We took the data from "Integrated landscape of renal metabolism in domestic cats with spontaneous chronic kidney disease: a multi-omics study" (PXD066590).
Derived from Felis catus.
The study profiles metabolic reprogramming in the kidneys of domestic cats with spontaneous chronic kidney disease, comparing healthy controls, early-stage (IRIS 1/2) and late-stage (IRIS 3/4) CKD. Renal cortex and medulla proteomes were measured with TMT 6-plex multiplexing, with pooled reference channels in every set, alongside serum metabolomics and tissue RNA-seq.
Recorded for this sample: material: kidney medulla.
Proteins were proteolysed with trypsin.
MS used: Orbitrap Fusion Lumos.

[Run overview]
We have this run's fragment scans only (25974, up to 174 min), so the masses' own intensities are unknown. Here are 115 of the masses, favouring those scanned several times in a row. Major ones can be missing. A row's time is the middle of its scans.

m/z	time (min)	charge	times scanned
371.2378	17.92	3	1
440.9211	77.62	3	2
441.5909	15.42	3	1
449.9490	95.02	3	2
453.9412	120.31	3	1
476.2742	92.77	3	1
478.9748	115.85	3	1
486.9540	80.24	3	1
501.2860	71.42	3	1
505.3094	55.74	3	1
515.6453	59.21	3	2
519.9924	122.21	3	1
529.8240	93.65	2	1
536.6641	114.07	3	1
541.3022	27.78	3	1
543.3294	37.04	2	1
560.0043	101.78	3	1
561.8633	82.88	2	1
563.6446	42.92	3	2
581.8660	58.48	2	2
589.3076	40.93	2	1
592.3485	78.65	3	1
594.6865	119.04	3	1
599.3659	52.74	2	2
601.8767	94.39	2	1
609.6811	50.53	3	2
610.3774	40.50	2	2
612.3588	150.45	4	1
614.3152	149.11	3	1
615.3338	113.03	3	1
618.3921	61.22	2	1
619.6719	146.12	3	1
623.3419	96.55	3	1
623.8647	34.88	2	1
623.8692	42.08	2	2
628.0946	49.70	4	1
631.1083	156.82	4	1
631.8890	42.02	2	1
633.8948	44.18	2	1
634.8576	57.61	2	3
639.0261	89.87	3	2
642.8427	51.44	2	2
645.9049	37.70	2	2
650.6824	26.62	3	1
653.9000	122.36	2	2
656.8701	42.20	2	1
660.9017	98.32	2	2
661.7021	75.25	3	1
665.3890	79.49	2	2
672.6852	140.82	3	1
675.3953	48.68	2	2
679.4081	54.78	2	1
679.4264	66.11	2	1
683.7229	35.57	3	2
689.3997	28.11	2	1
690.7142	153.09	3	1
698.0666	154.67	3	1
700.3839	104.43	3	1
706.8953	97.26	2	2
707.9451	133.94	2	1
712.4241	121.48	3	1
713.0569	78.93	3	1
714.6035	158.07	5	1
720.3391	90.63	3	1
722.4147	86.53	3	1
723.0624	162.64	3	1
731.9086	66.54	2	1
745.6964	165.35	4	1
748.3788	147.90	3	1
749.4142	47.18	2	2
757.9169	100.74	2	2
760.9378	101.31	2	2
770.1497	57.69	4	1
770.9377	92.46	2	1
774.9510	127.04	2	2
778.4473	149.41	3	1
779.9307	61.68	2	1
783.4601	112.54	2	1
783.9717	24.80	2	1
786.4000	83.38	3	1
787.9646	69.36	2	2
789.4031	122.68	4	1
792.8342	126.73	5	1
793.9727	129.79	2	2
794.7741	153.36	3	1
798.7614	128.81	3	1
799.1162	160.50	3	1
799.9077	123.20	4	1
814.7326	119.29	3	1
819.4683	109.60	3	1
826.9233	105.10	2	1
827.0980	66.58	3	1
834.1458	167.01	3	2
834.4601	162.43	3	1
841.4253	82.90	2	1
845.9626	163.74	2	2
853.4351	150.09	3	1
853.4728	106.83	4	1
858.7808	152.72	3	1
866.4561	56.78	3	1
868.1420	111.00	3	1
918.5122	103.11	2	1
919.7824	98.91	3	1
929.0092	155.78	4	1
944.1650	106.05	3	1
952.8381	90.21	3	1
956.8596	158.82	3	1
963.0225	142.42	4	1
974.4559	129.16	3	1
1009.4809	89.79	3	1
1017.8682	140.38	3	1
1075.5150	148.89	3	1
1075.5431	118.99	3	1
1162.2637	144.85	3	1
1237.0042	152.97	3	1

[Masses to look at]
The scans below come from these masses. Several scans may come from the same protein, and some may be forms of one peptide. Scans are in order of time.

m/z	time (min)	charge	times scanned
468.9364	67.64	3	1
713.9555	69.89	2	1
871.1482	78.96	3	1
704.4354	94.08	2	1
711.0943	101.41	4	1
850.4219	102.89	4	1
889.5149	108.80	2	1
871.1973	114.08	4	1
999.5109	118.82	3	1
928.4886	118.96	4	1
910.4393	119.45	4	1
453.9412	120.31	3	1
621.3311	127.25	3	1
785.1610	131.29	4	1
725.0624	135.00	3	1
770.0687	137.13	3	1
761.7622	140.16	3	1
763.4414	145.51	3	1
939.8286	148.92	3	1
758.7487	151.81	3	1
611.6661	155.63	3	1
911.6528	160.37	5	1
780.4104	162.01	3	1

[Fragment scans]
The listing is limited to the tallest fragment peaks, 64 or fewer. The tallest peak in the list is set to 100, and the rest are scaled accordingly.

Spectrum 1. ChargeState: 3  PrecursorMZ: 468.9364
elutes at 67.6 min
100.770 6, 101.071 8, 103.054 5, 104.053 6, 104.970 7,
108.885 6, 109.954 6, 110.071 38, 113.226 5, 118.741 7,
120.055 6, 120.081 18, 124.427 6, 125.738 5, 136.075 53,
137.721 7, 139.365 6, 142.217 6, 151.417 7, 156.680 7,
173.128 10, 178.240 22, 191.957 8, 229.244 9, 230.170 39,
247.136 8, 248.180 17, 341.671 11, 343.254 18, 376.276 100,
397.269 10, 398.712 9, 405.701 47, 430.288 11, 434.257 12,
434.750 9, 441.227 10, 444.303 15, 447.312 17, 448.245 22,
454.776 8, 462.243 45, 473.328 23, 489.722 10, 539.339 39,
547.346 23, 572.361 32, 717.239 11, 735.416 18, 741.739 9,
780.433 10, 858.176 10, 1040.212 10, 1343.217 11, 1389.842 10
Identified fragments:
Q immonium	101.071
M immonium	104.053
Y immonium	136.075
cleaved tag	230.170
y1+	376.276
b2+	444.303
y2+	539.339
b3+	572.361
Peptide: [+229.1629]-TIQYMYK[+229.1629]
ID confidence: fairly high
Other possibilities: none found
From: Legumain (LGMN, A0ABI7XKC3)

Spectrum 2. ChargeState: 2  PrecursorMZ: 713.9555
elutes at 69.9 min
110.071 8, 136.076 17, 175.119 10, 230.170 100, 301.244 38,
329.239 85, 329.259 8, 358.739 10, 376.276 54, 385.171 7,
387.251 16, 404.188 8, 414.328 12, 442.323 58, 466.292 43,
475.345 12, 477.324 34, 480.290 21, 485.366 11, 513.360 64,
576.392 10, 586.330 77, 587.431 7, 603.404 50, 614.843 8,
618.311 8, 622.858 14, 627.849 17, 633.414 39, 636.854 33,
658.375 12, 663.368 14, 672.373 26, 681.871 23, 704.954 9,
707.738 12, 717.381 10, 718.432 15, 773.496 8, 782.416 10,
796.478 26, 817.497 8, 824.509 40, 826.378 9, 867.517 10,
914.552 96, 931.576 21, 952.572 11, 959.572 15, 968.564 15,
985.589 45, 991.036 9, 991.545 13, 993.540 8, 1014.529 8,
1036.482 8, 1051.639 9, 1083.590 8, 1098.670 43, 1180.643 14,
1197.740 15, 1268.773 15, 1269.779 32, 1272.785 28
Identified fragments:
cleaved tag	230.170
a1+	301.244
b1+	329.239
y1+	376.276
a2+	414.328
b2+	442.323
y2+	475.345
a3+	485.366
b3+	513.360
y3+	603.404
precursor-H2O++	704.954
y4+	718.432
y5+	817.497
b6+	824.509
y6+	914.552
b7+	952.572
y7-NH3+	968.564
y7+	985.589
b8+	1051.639
y8+	1098.670
Peptide: [+229.1629]-VIAPVDQVK[+229.1629]
ID confidence: high
Other possibilities: none found
From: Platelet endothelial cell adhesion molecule (PECAM1, A0ABI7ZV61)

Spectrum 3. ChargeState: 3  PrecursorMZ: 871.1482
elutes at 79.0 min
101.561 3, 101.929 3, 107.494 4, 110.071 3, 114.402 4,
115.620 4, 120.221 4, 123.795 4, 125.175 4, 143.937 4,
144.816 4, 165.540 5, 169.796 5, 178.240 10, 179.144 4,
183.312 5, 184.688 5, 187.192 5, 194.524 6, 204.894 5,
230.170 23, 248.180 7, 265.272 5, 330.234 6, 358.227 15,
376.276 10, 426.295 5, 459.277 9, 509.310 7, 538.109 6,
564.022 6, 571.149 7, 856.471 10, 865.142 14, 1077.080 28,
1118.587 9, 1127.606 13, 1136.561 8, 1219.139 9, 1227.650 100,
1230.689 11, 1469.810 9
Identified fragments:
cleaved tag	230.170
a1+	330.234
b1+	358.227
y1+	376.276
b2+	459.277
precursor-H2O+++	865.142
y18++	1077.080
b19++	1118.587
y19++	1127.606
y9+	1230.689
y12+	1469.810
Peptide: [+229.1629]-QTPVEMARPAAPLLNSSNEK[+229.1629]
ID confidence: fairly high
Other possibilities: none found
From: Platelet endothelial cell adhesion molecule (PECAM1, A0ABI7ZV61)

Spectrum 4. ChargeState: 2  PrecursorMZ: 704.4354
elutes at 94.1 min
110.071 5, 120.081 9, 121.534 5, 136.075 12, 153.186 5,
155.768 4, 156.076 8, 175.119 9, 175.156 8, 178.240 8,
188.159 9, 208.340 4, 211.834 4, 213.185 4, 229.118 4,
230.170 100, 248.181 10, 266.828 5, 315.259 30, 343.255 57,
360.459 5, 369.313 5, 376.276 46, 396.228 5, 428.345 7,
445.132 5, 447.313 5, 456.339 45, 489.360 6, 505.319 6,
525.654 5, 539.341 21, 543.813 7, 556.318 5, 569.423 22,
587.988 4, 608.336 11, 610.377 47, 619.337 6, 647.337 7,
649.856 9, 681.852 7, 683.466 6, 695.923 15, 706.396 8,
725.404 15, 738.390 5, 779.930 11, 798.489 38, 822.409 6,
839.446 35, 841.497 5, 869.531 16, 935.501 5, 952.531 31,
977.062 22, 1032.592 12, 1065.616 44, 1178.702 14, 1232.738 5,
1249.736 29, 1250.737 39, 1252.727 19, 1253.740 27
Identified fragments:
Y immonium	136.075
cleaved tag	230.170
a1+	315.259
b1+	343.255
y1+	376.276
a2+	428.345
b2+	456.339
y2+	539.341
b3+	569.423
y3+	610.377
b4+	683.466
precursor-NH3++	695.923
y4+	725.404
b5+	798.489
y5+	839.446
b6+	869.531
y6-NH3+	935.501
y6+	952.531
b7+	1032.592
y7+	1065.616
Peptide: [+229.1629]-ILINDAYK[+229.1629]
ID confidence: high
Other possibilities: none found
From: AAA+ ATPase domain-containing protein (AFG3L2, A0ABI7W9F3)

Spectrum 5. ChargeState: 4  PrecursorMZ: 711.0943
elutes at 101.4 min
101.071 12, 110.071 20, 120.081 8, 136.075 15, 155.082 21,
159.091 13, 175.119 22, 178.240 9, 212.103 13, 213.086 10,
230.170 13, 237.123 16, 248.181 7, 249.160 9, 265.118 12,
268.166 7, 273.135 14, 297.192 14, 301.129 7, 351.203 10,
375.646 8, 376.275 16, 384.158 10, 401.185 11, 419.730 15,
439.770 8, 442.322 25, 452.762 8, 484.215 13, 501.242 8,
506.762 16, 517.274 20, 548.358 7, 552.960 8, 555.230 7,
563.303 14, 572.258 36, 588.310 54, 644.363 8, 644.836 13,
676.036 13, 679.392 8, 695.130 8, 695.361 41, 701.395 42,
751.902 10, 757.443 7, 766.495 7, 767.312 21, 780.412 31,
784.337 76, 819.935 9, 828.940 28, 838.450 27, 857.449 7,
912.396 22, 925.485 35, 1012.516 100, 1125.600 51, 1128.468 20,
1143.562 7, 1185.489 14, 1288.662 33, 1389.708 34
Identified fragments:
Q immonium	101.071
H immonium	110.071
Y immonium	136.075
int(GP)	155.082
W immonium	159.091
y1+	175.119
int(GPG)	212.103
int(DP)	213.086
int(TY-CO)	237.123
int(TY)	265.118
int(PGL)	268.166
a2+	273.135
b2+	301.129
y6++	351.203
b6-NH3++	384.158
y7++	419.730
int(RDPD)	484.215
y9++	506.762
y4+	517.274
y15+++	552.960
b4-NH3+	555.230
y10++	563.303
b4+	572.258
y5+	588.310
y11++	644.836
y12++	695.361
y6+	701.395
y13++	751.902
b6-NH3+	767.312
y14++	780.412
b6+	784.337
y15-H2O++	819.935
y15++	828.940
y7+	838.450
y16++	857.449
b7+	912.396
y8+	925.485
y9+	1012.516
y10+	1125.600
b9+	1128.468
b10+	1185.489
y11+	1288.662
y12+	1389.708
Peptide: NWRDPDQTDGPGLTYLSSHIANVER
ID confidence: high
Other possibilities: none found
From: Gelsolin (GSN, A0ABI7X3H6)

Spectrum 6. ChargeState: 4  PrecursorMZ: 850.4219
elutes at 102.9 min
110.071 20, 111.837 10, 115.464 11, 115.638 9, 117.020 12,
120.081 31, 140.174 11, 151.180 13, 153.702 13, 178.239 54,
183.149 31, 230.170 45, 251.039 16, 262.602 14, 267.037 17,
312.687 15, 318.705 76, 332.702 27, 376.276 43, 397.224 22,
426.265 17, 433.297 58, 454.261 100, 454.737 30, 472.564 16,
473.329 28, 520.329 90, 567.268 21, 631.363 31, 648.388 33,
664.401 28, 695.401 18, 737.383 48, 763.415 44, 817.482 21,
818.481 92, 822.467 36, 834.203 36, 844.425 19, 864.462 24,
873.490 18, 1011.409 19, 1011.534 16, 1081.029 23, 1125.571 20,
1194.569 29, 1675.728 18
Identified fragments:
H immonium	110.071
F immonium	120.081
cleaved tag	230.170
b4++	332.702
y1+	376.276
b5++	397.224
a2+	426.265
y2+	433.297
b2+	454.261
b6++	454.737
y3+	520.329
int(PAFNH)	567.268
y4-NH3+	631.363
y4+	648.388
b4+	664.401
y5+	763.415
y6+	864.462
y7+	1011.534
y8+	1125.571
b20++	1194.569
Peptide: [+229.1629]-SHPIEDGGTDNPAFNHIELNFTDQSGK[+229.1629]
ID confidence: high
Other possibilities: none found
From: Sodium-coupled monocarboxylate transporter 1 (SLC5A8, A0ABI7Y6W7)

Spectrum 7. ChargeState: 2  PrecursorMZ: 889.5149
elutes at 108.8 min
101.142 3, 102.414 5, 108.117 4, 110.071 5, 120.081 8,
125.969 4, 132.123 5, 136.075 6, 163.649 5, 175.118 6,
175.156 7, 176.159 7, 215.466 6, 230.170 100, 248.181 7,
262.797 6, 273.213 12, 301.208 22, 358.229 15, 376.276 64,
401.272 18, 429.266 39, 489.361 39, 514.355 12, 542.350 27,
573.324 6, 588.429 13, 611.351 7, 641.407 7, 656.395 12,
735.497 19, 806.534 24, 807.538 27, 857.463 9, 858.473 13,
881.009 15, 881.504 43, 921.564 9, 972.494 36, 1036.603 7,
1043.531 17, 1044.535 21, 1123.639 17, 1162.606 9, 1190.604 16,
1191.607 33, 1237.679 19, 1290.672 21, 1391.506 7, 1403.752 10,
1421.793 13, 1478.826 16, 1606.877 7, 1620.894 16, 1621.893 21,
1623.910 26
Identified fragments:
F immonium	120.081
cleaved tag	230.170
a1+	273.213
b1+	301.208
b2+	358.229
y1+	376.276
a3+	401.272
b3+	429.266
y2+	489.361
a4+	514.355
b4+	542.350
y3+	588.429
b5+	656.395
y4+	735.497
y5+	806.534
b7+	857.463
precursor-NH3++	881.009
y6+	921.564
b8+	972.494
b9+	1043.531
b9+ iso1	1044.535
a10+	1162.606
b10+	1190.604
Peptide: [+229.1629]-AGALNSNDAFVLK[+229.1629]
ID confidence: high
Other possibilities: none found
From: Gelsolin (GSN, A0ABI7X3H6)

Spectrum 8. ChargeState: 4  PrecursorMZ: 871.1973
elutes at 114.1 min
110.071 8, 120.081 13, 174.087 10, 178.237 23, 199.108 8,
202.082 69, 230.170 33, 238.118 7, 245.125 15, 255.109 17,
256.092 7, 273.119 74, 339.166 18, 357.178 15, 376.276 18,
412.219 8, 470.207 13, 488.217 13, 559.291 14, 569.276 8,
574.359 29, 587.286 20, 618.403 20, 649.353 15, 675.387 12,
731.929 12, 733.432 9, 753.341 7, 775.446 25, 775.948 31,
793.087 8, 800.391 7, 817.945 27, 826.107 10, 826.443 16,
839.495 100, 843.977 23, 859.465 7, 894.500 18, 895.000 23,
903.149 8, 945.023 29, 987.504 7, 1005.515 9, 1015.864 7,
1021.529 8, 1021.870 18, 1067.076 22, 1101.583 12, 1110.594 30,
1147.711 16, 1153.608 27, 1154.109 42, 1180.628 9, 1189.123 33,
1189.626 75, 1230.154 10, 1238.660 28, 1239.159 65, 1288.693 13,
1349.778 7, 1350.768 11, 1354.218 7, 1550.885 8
Identified fragments:
H immonium	110.071
F immonium	120.081
a2+	174.087
int(PT)	199.108
b2+	202.082
cleaved tag	230.170
a3+	245.125
b3-H2O+	255.109
b3-NH3+	256.092
b3+	273.119
int(PTGT)	357.178
y1+	376.276
int(PTGTM)	488.217
y6++	574.359
int(PTGTMV)	587.286
y3+	618.403
y8++	675.387
y9++	731.929
y4+	733.432
y10++	775.446
y10++ iso1	775.948
y18+++	793.087
y19+++	826.107
y19+++ iso1	826.443
y11++	843.977
y12++	894.500
y12++ iso1	895.000
y13++	945.023
y25+++	1021.529
y25+++ iso1	1021.870
y16-NH3++	1101.583
y6+	1147.711
y17++	1153.608
y17++ iso1	1154.109
y18++	1189.123
y18++ iso1	1189.626
y19-NH3++	1230.154
y19++	1238.660
y19++ iso1	1239.159
y8+	1349.778
Peptide: NSAFPTGTMVVASSGWTTHSISDGK[+229.1629]DLEK[+229.1629]
ID confidence: high
Other possibilities: none found
From: Prostaglandin reductase 1 (PTGR1, A0ABI7WHF4)

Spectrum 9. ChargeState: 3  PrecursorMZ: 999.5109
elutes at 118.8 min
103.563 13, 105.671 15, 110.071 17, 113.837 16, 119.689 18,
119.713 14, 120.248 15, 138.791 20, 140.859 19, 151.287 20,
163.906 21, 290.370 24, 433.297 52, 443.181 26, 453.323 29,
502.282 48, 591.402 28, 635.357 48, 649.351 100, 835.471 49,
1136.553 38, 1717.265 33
Identified fragments:
H immonium	110.071
y2+	433.297
b3+	502.282
y4+	635.357
b4+	649.351
y6+	835.471
b9+	1136.553
Peptide: [+229.1629]-NSAFPTGTMVVASSGWTTHSISDGK[+229.1629]
ID confidence: fairly high
Other possibilities: none found
From: Prostaglandin reductase 1 (PTGR1, A0ABI7WHF4)

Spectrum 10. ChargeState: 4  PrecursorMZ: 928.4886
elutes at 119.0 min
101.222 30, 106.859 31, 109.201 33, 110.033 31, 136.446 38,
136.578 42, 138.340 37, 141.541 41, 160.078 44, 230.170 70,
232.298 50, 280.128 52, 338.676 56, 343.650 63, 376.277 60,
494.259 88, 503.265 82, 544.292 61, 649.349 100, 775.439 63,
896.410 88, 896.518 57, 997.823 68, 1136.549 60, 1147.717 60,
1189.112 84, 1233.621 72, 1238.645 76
Compared with scan 8, the neutral mass is about 229.17 Da heavier. The peaks in common include scan 8's y1+, y10++, y18++ and y19++.
Identified fragments:
cleaved tag	230.170
y1+	376.277
b4+	649.349
y10++	775.439
b9+	1136.549
y18++	1189.112
y19++	1238.645
Peptide: [+229.1629]-NSAFPTGTMVVASSGWTTHSISDGK[+229.1629]DLEK[+229.1629]
ID confidence: fairly high
Other possibilities: none found
From: Prostaglandin reductase 1 (PTGR1, A0ABI7WHF4)

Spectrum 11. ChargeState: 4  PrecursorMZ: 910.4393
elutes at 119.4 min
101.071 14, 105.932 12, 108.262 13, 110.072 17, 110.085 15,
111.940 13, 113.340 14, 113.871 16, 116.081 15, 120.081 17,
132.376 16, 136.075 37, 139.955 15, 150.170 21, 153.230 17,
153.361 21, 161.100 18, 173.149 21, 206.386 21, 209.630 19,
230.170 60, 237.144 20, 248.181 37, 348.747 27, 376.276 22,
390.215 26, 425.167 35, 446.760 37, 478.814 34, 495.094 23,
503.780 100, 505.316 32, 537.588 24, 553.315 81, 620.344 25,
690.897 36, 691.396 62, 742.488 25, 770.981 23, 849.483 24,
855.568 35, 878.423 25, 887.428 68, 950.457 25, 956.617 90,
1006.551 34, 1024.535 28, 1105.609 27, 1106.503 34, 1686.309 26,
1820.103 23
Identified fragments:
H immonium	110.072
Y immonium	136.075
cleaved tag	230.170
y1+	376.276
b5++	390.215
b6++	446.760
b7++	503.780
y2+	505.316
b8++	553.315
y3+	620.344
b7+	1006.551
b8+	1105.609
y6+	1106.503
Peptide: [+229.1629]-HLPSDINVYATTAANPTESSYAC[+57.0215]YYDEK[+229.1629]
ID confidence: fairly high
Other possibilities: none found
From: Legumain (LGMN, A0ABI7XKC3)

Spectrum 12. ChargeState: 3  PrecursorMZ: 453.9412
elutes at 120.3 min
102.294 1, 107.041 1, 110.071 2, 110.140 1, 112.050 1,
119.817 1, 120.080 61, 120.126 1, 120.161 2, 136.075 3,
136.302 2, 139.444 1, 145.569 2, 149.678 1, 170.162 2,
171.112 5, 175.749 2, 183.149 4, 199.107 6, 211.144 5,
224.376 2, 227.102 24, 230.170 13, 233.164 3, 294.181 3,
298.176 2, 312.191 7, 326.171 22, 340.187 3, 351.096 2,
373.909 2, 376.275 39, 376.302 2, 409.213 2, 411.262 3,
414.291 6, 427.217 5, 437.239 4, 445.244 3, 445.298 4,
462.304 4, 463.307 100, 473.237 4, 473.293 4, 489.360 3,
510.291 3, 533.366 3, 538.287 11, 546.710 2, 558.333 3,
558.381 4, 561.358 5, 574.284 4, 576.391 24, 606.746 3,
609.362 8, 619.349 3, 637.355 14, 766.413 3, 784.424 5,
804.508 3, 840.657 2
Identified fragments:
F immonium	120.080
a2+	171.112
int(PL-CO)	183.149
b2+	199.107
int(PL)	211.144
int(PE)	227.102
cleaved tag	230.170
b3-H2O+	294.181
b3+	312.191
int(PEV)	326.171
int(LPE)	340.187
y1+	376.275
int(PLPE)	437.239
y2-H2O+	445.298
y2+	463.307
int(PEVF)	473.237
a5+	510.291
b5+	538.287
y3-H2O+	558.381
y3+	576.391
a6+	609.362
b6-H2O+	619.349
b6+	637.355
b7-H2O+	766.413
b7+	784.424
Peptide: TPLPEVFLSK[+229.1629]
ID confidence: high
Other possibilities: none found
From: Vitamin D-binding protein (GC, A0ABI7XRM3)

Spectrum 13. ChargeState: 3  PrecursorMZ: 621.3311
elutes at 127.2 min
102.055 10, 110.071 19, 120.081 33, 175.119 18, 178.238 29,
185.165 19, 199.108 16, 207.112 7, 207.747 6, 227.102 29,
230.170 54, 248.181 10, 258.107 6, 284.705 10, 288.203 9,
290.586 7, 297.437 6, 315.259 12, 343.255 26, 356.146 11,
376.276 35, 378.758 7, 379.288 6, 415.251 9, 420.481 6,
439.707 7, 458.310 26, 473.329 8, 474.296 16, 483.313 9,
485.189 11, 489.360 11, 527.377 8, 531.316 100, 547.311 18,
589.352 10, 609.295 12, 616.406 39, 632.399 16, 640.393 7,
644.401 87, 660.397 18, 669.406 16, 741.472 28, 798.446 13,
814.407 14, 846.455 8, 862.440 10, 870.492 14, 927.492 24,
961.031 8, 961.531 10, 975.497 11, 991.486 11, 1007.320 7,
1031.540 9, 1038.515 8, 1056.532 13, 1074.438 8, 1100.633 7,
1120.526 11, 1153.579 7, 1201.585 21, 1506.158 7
Identified fragments: -
Peptide: unidentified

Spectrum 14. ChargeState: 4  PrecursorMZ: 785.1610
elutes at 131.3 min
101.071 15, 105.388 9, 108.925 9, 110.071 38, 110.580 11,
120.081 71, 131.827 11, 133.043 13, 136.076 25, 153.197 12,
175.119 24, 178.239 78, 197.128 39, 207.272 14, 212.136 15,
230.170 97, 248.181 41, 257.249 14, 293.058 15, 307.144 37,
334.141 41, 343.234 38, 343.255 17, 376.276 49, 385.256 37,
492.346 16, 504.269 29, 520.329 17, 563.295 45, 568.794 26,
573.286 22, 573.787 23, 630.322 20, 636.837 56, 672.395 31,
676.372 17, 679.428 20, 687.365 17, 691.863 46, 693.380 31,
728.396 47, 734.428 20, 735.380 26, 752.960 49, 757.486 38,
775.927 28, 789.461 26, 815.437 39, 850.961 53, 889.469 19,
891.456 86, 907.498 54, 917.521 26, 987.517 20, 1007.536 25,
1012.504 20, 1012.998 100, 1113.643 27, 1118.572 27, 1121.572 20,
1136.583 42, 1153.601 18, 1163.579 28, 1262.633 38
Identified fragments:
Q immonium	101.071
H immonium	110.071
F immonium	120.081
Y immonium	136.076
y1+	175.119
cleaved tag	230.170
b1+	343.255
y5+	563.295
y6+	676.372
b10++	728.396
b4+	734.428
y7+	789.461
b14++	891.456
y8+	917.521
b16++	1012.998
y10+	1113.643
Peptide: [+229.1629]-LYVELHRGEEPGGDQDPVQLLSGFPR
ID confidence: fairly high
Other possibilities: none found
From: UBX domain protein 1 (UBXN1, A0ABI8ARQ3)

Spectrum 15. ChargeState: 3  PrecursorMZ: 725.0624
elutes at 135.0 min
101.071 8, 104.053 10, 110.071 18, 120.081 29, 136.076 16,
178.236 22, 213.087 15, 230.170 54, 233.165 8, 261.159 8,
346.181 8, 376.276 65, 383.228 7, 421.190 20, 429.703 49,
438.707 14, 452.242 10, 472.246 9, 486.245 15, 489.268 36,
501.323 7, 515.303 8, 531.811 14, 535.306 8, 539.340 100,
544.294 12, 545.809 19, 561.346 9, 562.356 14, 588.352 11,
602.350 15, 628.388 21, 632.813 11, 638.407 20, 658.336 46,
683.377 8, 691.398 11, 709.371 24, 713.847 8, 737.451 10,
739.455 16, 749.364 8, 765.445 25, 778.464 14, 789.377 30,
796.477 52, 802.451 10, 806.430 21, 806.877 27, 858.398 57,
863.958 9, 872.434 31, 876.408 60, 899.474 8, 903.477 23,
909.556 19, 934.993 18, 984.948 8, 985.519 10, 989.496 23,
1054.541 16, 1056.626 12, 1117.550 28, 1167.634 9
Identified fragments:
Q immonium	101.071
M immonium	104.053
F immonium	120.081
Y immonium	136.076
cleaved tag	230.170
int(FL-CO)	233.165
int(FL)	261.159
y1+	376.276
y2+	539.340
b4+	544.294
y3+	638.407
b5+	658.336
y4+	739.455
y5-H2O+	778.464
b6+	789.377
y5+	796.477
b7-H2O+	858.398
y14-NH3++	863.958
b7+	876.408
y15-NH3++	899.474
y6+	909.556
b8+	989.496
y7+	1056.626
b9+	1117.550
Peptide: [+229.1629]-EAGGNMSIQFLGTVYK[+229.1629]
ID confidence: high
Other possibilities: none found
From: Propionyl-CoA carboxylase alpha chain, mitochondrial (PCCA, A0ABI7WMA6)

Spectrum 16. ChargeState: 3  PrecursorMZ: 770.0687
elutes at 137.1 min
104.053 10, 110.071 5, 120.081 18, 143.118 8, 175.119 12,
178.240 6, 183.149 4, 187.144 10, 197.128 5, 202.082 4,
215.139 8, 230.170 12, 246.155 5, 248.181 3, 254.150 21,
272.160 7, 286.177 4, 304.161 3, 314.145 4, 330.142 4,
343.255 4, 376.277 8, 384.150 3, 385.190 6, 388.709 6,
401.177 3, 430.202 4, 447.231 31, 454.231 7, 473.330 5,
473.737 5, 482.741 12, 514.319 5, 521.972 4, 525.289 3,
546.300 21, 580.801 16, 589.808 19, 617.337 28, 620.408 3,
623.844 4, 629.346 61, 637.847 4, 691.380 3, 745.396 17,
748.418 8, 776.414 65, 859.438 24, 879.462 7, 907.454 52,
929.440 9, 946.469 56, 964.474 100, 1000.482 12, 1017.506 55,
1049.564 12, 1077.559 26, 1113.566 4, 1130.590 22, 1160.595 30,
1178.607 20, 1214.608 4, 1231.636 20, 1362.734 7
Identified fragments:
M immonium	104.053
F immonium	120.081
y1+	175.119
int(IT-CO)	187.144
int(IT-H2O)	197.128
int(SN)	202.082
int(IT)	215.139
cleaved tag	230.170
y2+	246.155
int(GIT-H2O)	254.150
int(GIT)	272.160
int(TLA)	286.177
int(NQA)	314.145
int(SNQ)	330.142
b1+	343.255
int(ASNQ)	401.177
y4-NH3+	430.202
y4+	447.231
y9++	473.737
b3+	514.319
y5+	546.300
y6+	617.337
b4+	629.346
y7+	745.396
a5+	748.418
b5+	776.414
y8+	859.438
a6+	879.462
b6+	907.454
y9-NH3+	929.440
y9+	946.469
b7+	964.474
y10-NH3+	1000.482
y10+	1017.506
a8+	1049.564
b8+	1077.559
y11-NH3+	1113.566
y11+	1130.590
b9-H2O+	1160.595
b9+	1178.607
y12-NH3+	1214.608
y12+	1231.636
b11+	1362.734
Peptide: [+229.1629]-LGNDFMGITLASNQAVSNAR
ID confidence: high
Other possibilities: none found
From: VOC domain-containing protein (CALB2, A0ABI8ANG1)

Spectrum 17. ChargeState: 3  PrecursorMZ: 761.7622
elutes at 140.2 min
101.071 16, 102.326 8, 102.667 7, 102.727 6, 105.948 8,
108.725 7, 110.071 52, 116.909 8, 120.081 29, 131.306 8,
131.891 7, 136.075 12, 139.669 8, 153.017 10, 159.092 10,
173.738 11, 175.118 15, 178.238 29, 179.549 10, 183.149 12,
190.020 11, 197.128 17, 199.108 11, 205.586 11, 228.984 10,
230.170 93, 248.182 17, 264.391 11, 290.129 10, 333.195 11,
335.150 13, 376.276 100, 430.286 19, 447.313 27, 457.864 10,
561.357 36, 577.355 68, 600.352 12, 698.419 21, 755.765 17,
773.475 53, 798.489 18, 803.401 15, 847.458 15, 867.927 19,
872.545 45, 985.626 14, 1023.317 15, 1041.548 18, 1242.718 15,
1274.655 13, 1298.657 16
Identified fragments:
Q immonium	101.071
H immonium	110.071
F immonium	120.081
int(PV)	197.128
cleaved tag	230.170
y1+	376.276
b2+	430.286
y2+	447.313
y3+	561.357
b3+	577.355
y4+	698.419
precursor-H2O+++	755.765
b5+	773.475
b6+	872.545
b7+	985.626
y7+	1041.548
b9+	1242.718
y9+	1298.657
Peptide: [+229.1629]-SLFPVVLEQLDDHNAK[+229.1629]
ID confidence: high
Other possibilities: none found
From: Laminin subunit alpha 4 (LAMA4, A0ABI7VX17)

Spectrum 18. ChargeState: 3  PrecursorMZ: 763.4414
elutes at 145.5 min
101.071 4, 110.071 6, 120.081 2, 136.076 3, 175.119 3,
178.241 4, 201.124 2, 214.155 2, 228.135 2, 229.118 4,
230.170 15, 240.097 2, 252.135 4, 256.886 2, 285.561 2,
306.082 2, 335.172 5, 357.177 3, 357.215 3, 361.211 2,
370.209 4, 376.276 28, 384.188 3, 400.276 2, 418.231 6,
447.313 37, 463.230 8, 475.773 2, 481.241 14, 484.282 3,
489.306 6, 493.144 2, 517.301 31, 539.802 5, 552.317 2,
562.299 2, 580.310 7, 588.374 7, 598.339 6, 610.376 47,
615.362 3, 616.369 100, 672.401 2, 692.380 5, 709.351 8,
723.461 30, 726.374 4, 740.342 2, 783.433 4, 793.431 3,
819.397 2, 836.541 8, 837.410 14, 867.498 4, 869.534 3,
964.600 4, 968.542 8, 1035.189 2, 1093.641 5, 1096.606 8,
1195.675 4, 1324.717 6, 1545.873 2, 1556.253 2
Identified fragments:
Q immonium	101.071
Y immonium	136.076
int(VE-CO)	201.124
int(QV)	228.135
int(VE)	229.118
cleaved tag	230.170
int(PPG)	252.135
int(QVE)	357.177
b1+	361.211
y1+	376.276
int(PGTQ)	384.188
b2+	418.231
y2+	447.313
int(PPGTQ)	481.241
a3+	489.306
b3+	517.301
int(PPGTQV)	580.310
a4+	588.374
y3+	610.376
b4+	616.369
y4+	723.461
y5+	836.541
b7+	867.498
y6+	964.600
b8+	968.542
y7+	1093.641
b9+	1096.606
b10+	1195.675
b11+	1324.717
Peptide: [+229.1629]-MGVVPPGTQVEQLLYAK[+229.1629]
ID confidence: high
Other possibilities: none found
From: Sidoreflexin (WBP1L, A0ABI7XDH8)

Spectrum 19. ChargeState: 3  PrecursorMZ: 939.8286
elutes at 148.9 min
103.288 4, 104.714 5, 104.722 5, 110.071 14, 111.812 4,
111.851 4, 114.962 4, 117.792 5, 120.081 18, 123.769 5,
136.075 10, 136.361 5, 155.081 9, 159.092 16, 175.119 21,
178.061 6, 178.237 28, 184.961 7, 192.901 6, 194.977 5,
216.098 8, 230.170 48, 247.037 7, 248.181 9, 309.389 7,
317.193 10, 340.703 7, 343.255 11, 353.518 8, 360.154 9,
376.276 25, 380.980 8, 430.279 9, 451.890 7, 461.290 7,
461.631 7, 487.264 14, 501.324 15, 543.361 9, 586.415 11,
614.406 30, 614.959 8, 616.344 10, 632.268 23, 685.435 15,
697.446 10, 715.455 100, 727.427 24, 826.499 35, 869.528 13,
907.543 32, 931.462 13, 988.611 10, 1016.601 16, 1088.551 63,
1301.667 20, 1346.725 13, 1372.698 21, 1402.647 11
Identified fragments:
F immonium	120.081
int(PG)	155.081
y1+	175.119
int(SGA)	216.098
cleaved tag	230.170
y3+	317.193
b1+	343.255
y4+	430.279
b3+	501.324
y5+	543.361
a4+	586.415
b4+	614.406
y7+	685.435
b5-H2O+	697.446
b5+	715.455
b7+	869.528
b8+	1016.601
y10+	1088.551
y12+	1301.667
b12+	1346.725
y13+	1372.698
Peptide: [+229.1629]-LASLTPGFSGADVANVC[+57.0215]NEAALIAAR
ID confidence: high
Other possibilities: none found
From: AAA+ ATPase domain-containing protein (AFG3L2, A0ABI7W9F3)

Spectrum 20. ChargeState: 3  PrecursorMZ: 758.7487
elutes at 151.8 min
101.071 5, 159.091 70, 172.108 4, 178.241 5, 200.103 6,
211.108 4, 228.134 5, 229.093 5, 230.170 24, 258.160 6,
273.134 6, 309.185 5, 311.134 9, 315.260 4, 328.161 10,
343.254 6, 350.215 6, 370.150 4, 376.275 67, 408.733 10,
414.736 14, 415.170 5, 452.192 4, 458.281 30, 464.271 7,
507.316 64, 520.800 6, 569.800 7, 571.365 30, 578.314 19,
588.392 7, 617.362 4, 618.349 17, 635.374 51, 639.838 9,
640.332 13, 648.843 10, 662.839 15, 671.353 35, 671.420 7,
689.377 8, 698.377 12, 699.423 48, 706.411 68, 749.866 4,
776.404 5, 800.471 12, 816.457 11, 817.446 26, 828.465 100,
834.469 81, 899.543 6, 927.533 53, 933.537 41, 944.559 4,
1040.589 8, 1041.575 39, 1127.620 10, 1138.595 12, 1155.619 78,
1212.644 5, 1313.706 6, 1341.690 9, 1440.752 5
Identified fragments:
Q immonium	101.071
W immonium	159.091
int(QA-CO)	172.108
int(QA)	200.103
int(IN)	228.134
int(NN)	229.093
cleaved tag	230.170
int(QAQ)	328.161
y1+	376.275
int(NNW)	415.170
y2+	507.316
y3-H2O+	617.362
y3-NH3+	618.349
y3+	635.374
y4+	706.411
y5-NH3+	817.446
y5+	834.469
a6+	899.543
b6+	927.533
y6+	933.537
b7+	1041.575
a8+	1127.620
b8-NH3+	1138.595
b8+	1155.619
a9+	1313.706
b9+	1341.690
Peptide: [+229.1629]-VDLQEINNWVQAQMK[+229.1629]
ID confidence: high
Other possibilities: none found
From: Pigment epithelium-derived factor (SERPINF1, Q95121, Bos taurus), a common contaminant

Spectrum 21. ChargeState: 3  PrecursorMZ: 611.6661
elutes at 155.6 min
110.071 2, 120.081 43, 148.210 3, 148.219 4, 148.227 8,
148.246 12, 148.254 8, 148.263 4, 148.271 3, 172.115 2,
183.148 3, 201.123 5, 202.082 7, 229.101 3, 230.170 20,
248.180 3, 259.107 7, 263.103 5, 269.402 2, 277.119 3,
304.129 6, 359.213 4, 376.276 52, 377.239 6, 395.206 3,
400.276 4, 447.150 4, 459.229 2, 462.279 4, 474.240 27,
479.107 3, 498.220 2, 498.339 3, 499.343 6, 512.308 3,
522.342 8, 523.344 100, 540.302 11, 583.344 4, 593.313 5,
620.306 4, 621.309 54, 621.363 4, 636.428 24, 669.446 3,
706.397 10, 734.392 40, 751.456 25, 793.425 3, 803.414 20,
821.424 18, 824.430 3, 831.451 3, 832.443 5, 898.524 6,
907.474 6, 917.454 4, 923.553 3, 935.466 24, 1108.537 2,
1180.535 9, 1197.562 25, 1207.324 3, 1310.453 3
Identified fragments:
F immonium	120.081
int(LS)	201.123
int(SN)	202.082
cleaved tag	230.170
int(DF)	263.103
b1+	359.213
y1+	376.276
b2+	474.240
y2+	523.344
a3+	593.313
b3+	621.309
y3+	636.428
a4+	706.397
b4+	734.392
y4+	751.456
a5+	793.425
b5-H2O+	803.414
b5+	821.424
y5+	898.524
a6+	907.474
b6-H2O+	917.454
b6+	935.466
b8-NH3+	1180.535
b8+	1197.562
Peptide: [+229.1629]-EDFLSNFDIFK[+229.1629]
ID confidence: high
Other possibilities: none found
From: Sodium-coupled monocarboxylate transporter 1 (SLC5A8, A0ABI7Y6W7)

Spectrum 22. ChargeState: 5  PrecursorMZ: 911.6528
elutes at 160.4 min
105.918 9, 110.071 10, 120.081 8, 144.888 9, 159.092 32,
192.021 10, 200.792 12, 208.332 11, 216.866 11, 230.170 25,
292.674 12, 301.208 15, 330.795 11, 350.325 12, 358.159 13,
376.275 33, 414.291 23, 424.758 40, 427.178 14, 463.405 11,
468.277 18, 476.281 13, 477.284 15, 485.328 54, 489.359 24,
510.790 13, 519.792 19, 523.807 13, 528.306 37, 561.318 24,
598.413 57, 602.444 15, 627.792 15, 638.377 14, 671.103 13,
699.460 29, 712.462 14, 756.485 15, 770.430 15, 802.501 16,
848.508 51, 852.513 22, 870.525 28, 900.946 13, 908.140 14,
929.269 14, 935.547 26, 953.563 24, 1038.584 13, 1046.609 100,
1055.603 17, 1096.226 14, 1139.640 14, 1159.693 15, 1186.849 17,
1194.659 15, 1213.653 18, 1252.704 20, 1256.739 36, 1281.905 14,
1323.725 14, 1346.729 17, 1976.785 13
Identified fragments:
H immonium	110.071
W immonium	159.092
cleaved tag	230.170
b1+	301.208
b2+	414.291
y8++	424.758
b3+	485.328
y10++	523.807
b4+	598.413
y6+	638.377
b5+	699.460
b6+	756.485
y8+	848.508
b7-H2O+	852.513
b7+	870.525
b9-NH3+	1038.584
y10+	1046.609
b9+	1055.603
y11+	1159.693
y12+	1256.739
Peptide: [+229.1629]-ALALTGNQGIEAAMDWLMEHEDDPDVDEPLPTPLGHVLGR at M+2
ID confidence: fairly high
Other possibilities: none found
From: UBX domain protein 1 (UBXN1, A0ABI8ARQ3)

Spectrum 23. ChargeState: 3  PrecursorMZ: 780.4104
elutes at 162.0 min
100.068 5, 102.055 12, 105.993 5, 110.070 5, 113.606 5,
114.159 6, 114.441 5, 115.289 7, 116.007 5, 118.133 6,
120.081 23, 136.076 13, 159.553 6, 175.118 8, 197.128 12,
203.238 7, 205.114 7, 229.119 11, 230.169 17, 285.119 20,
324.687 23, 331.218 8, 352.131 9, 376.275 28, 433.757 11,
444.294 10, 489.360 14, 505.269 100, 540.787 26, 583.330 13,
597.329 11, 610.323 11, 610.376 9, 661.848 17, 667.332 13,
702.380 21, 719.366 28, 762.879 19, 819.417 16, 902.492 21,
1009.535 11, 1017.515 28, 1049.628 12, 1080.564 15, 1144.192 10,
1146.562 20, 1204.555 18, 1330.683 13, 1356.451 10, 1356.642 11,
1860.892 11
Identified fragments:
E immonium	102.055
F immonium	120.081
y1+	175.118
int(EV)	229.119
cleaved tag	230.169
b3++	324.687
y4+	444.294
b6++	505.269
b7++	540.787
b8++	597.329
b9++	661.848
y6+	702.380
b10++	719.366
b11++	762.879
b12++	819.417
y8+	902.492
b6+	1009.535
y9+	1017.515
b7+	1080.564
y10+	1146.562
y12+	1330.683
Peptide: [+229.1629]-FRDFVDALEDSLEEVAVR
ID confidence: high
Other possibilities: none found
From: PBX homeobox interacting protein 1 (PBXIP1, A0ABI7YV30)

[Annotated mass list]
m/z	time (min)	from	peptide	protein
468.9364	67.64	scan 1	[+229.1629]-TIQYMYK[+229.1629]	LGMN
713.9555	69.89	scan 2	[+229.1629]-VIAPVDQVK[+229.1629]	PECAM1
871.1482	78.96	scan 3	[+229.1629]-QTPVEMARPAAPLLNSSNEK[+229.1629]	PECAM1
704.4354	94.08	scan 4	[+229.1629]-ILINDAYK[+229.1629]	AFG3L2
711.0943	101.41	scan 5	NWRDPDQTDGPGLTYLSSHIANVER	GSN
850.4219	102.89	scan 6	[+229.1629]-SHPIEDGGTDNPAFNHIELNFTDQSGK[+229.1629]	SLC5A8
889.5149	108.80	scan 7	[+229.1629]-AGALNSNDAFVLK[+229.1629]	GSN
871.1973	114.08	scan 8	NSAFPTGTMVVASSGWTTHSISDGK[+229.1629]DLEK[+229.1629]	PTGR1
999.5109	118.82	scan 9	[+229.1629]-NSAFPTGTMVVASSGWTTHSISDGK[+229.1629]	PTGR1
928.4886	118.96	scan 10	[+229.1629]-NSAFPTGTMVVASSGWTTHSISDGK[+229.1629]DLEK[+229.1629]	PTGR1
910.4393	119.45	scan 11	[+229.1629]-HLPSDINVYATTAANPTESSYAC[+57.0215]YYDEK[+229.1629]	LGMN
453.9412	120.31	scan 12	TPLPEVFLSK[+229.1629]	Vitamin D-binding protein (A0ABI7XRM3)
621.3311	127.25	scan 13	no label	-
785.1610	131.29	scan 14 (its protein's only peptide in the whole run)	[+229.1629]-LYVELHRGEEPGGDQDPVQLLSGFPR	UBXN1 (rests on one peptide)
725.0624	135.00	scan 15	[+229.1629]-EAGGNMSIQFLGTVYK[+229.1629]	PCCA
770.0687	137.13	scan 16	[+229.1629]-LGNDFMGITLASNQAVSNAR	CALB2
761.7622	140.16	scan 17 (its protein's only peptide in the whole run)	[+229.1629]-SLFPVVLEQLDDHNAK[+229.1629]	LAMA4 (rests on one peptide)
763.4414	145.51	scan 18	[+229.1629]-MGVVPPGTQVEQLLYAK[+229.1629]	WBP1L
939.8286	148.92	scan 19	[+229.1629]-LASLTPGFSGADVANVC[+57.0215]NEAALIAAR	AFG3L2
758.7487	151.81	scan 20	[+229.1629]-VDLQEINNWVQAQMK[+229.1629]	SERPINF1 of Bos taurus, a contaminant
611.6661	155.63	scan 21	[+229.1629]-EDFLSNFDIFK[+229.1629]	SLC5A8
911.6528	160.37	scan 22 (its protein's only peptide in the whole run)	[+229.1629]-ALALTGNQGIEAAMDWLMEHEDDPDVDEPLPTPLGHVLGR at M+2	UBXN1 (rests on one peptide)
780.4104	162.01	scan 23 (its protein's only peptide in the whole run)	[+229.1629]-FRDFVDALEDSLEEVAVR	PBXIP1 (rests on one peptide)

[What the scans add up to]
- Scans 1 and 11: 2 peptides of Legumain (LGMN, A0ABI7XKC3). These scans cover residues 169-175 and 197-224 of its 433 residues.
- Scans 2 and 3: 2 peptides of Platelet endothelial cell adhesion molecule (PECAM1, A0ABI7ZV61). These scans cover residues 496-504 and 632-651 of its 764 residues.
- Scans 4 and 19: 2 peptides of AAA+ ATPase domain-containing protein (AFG3L2, A0ABI7W9F3). These scans cover residues 510-535 and 704-711 of its 812 residues.
- Scans 5 and 7: 2 peptides of Gelsolin (GSN, A0ABI7X3H6). These scans cover residues 404-428 and 594-606 of its 791 residues.
- Scans 6 and 21: 2 peptides of Sodium-coupled monocarboxylate transporter 1 (SLC5A8, A0ABI7Y6W7). These scans cover residues 559-569 and 579-605 of its 611 residues.
- Scans 8, 9 and 10: 2 peptides of Prostaglandin reductase 1 (PTGR1, A0ABI7WHF4). These scans cover residues 83-111 of its 336 residues.
- Scans 14 and 22: 2 peptides of UBX domain protein 1 (UBXN1, A0ABI8ARQ3). These scans cover residues 23-62 and 240-265 of its 296 residues.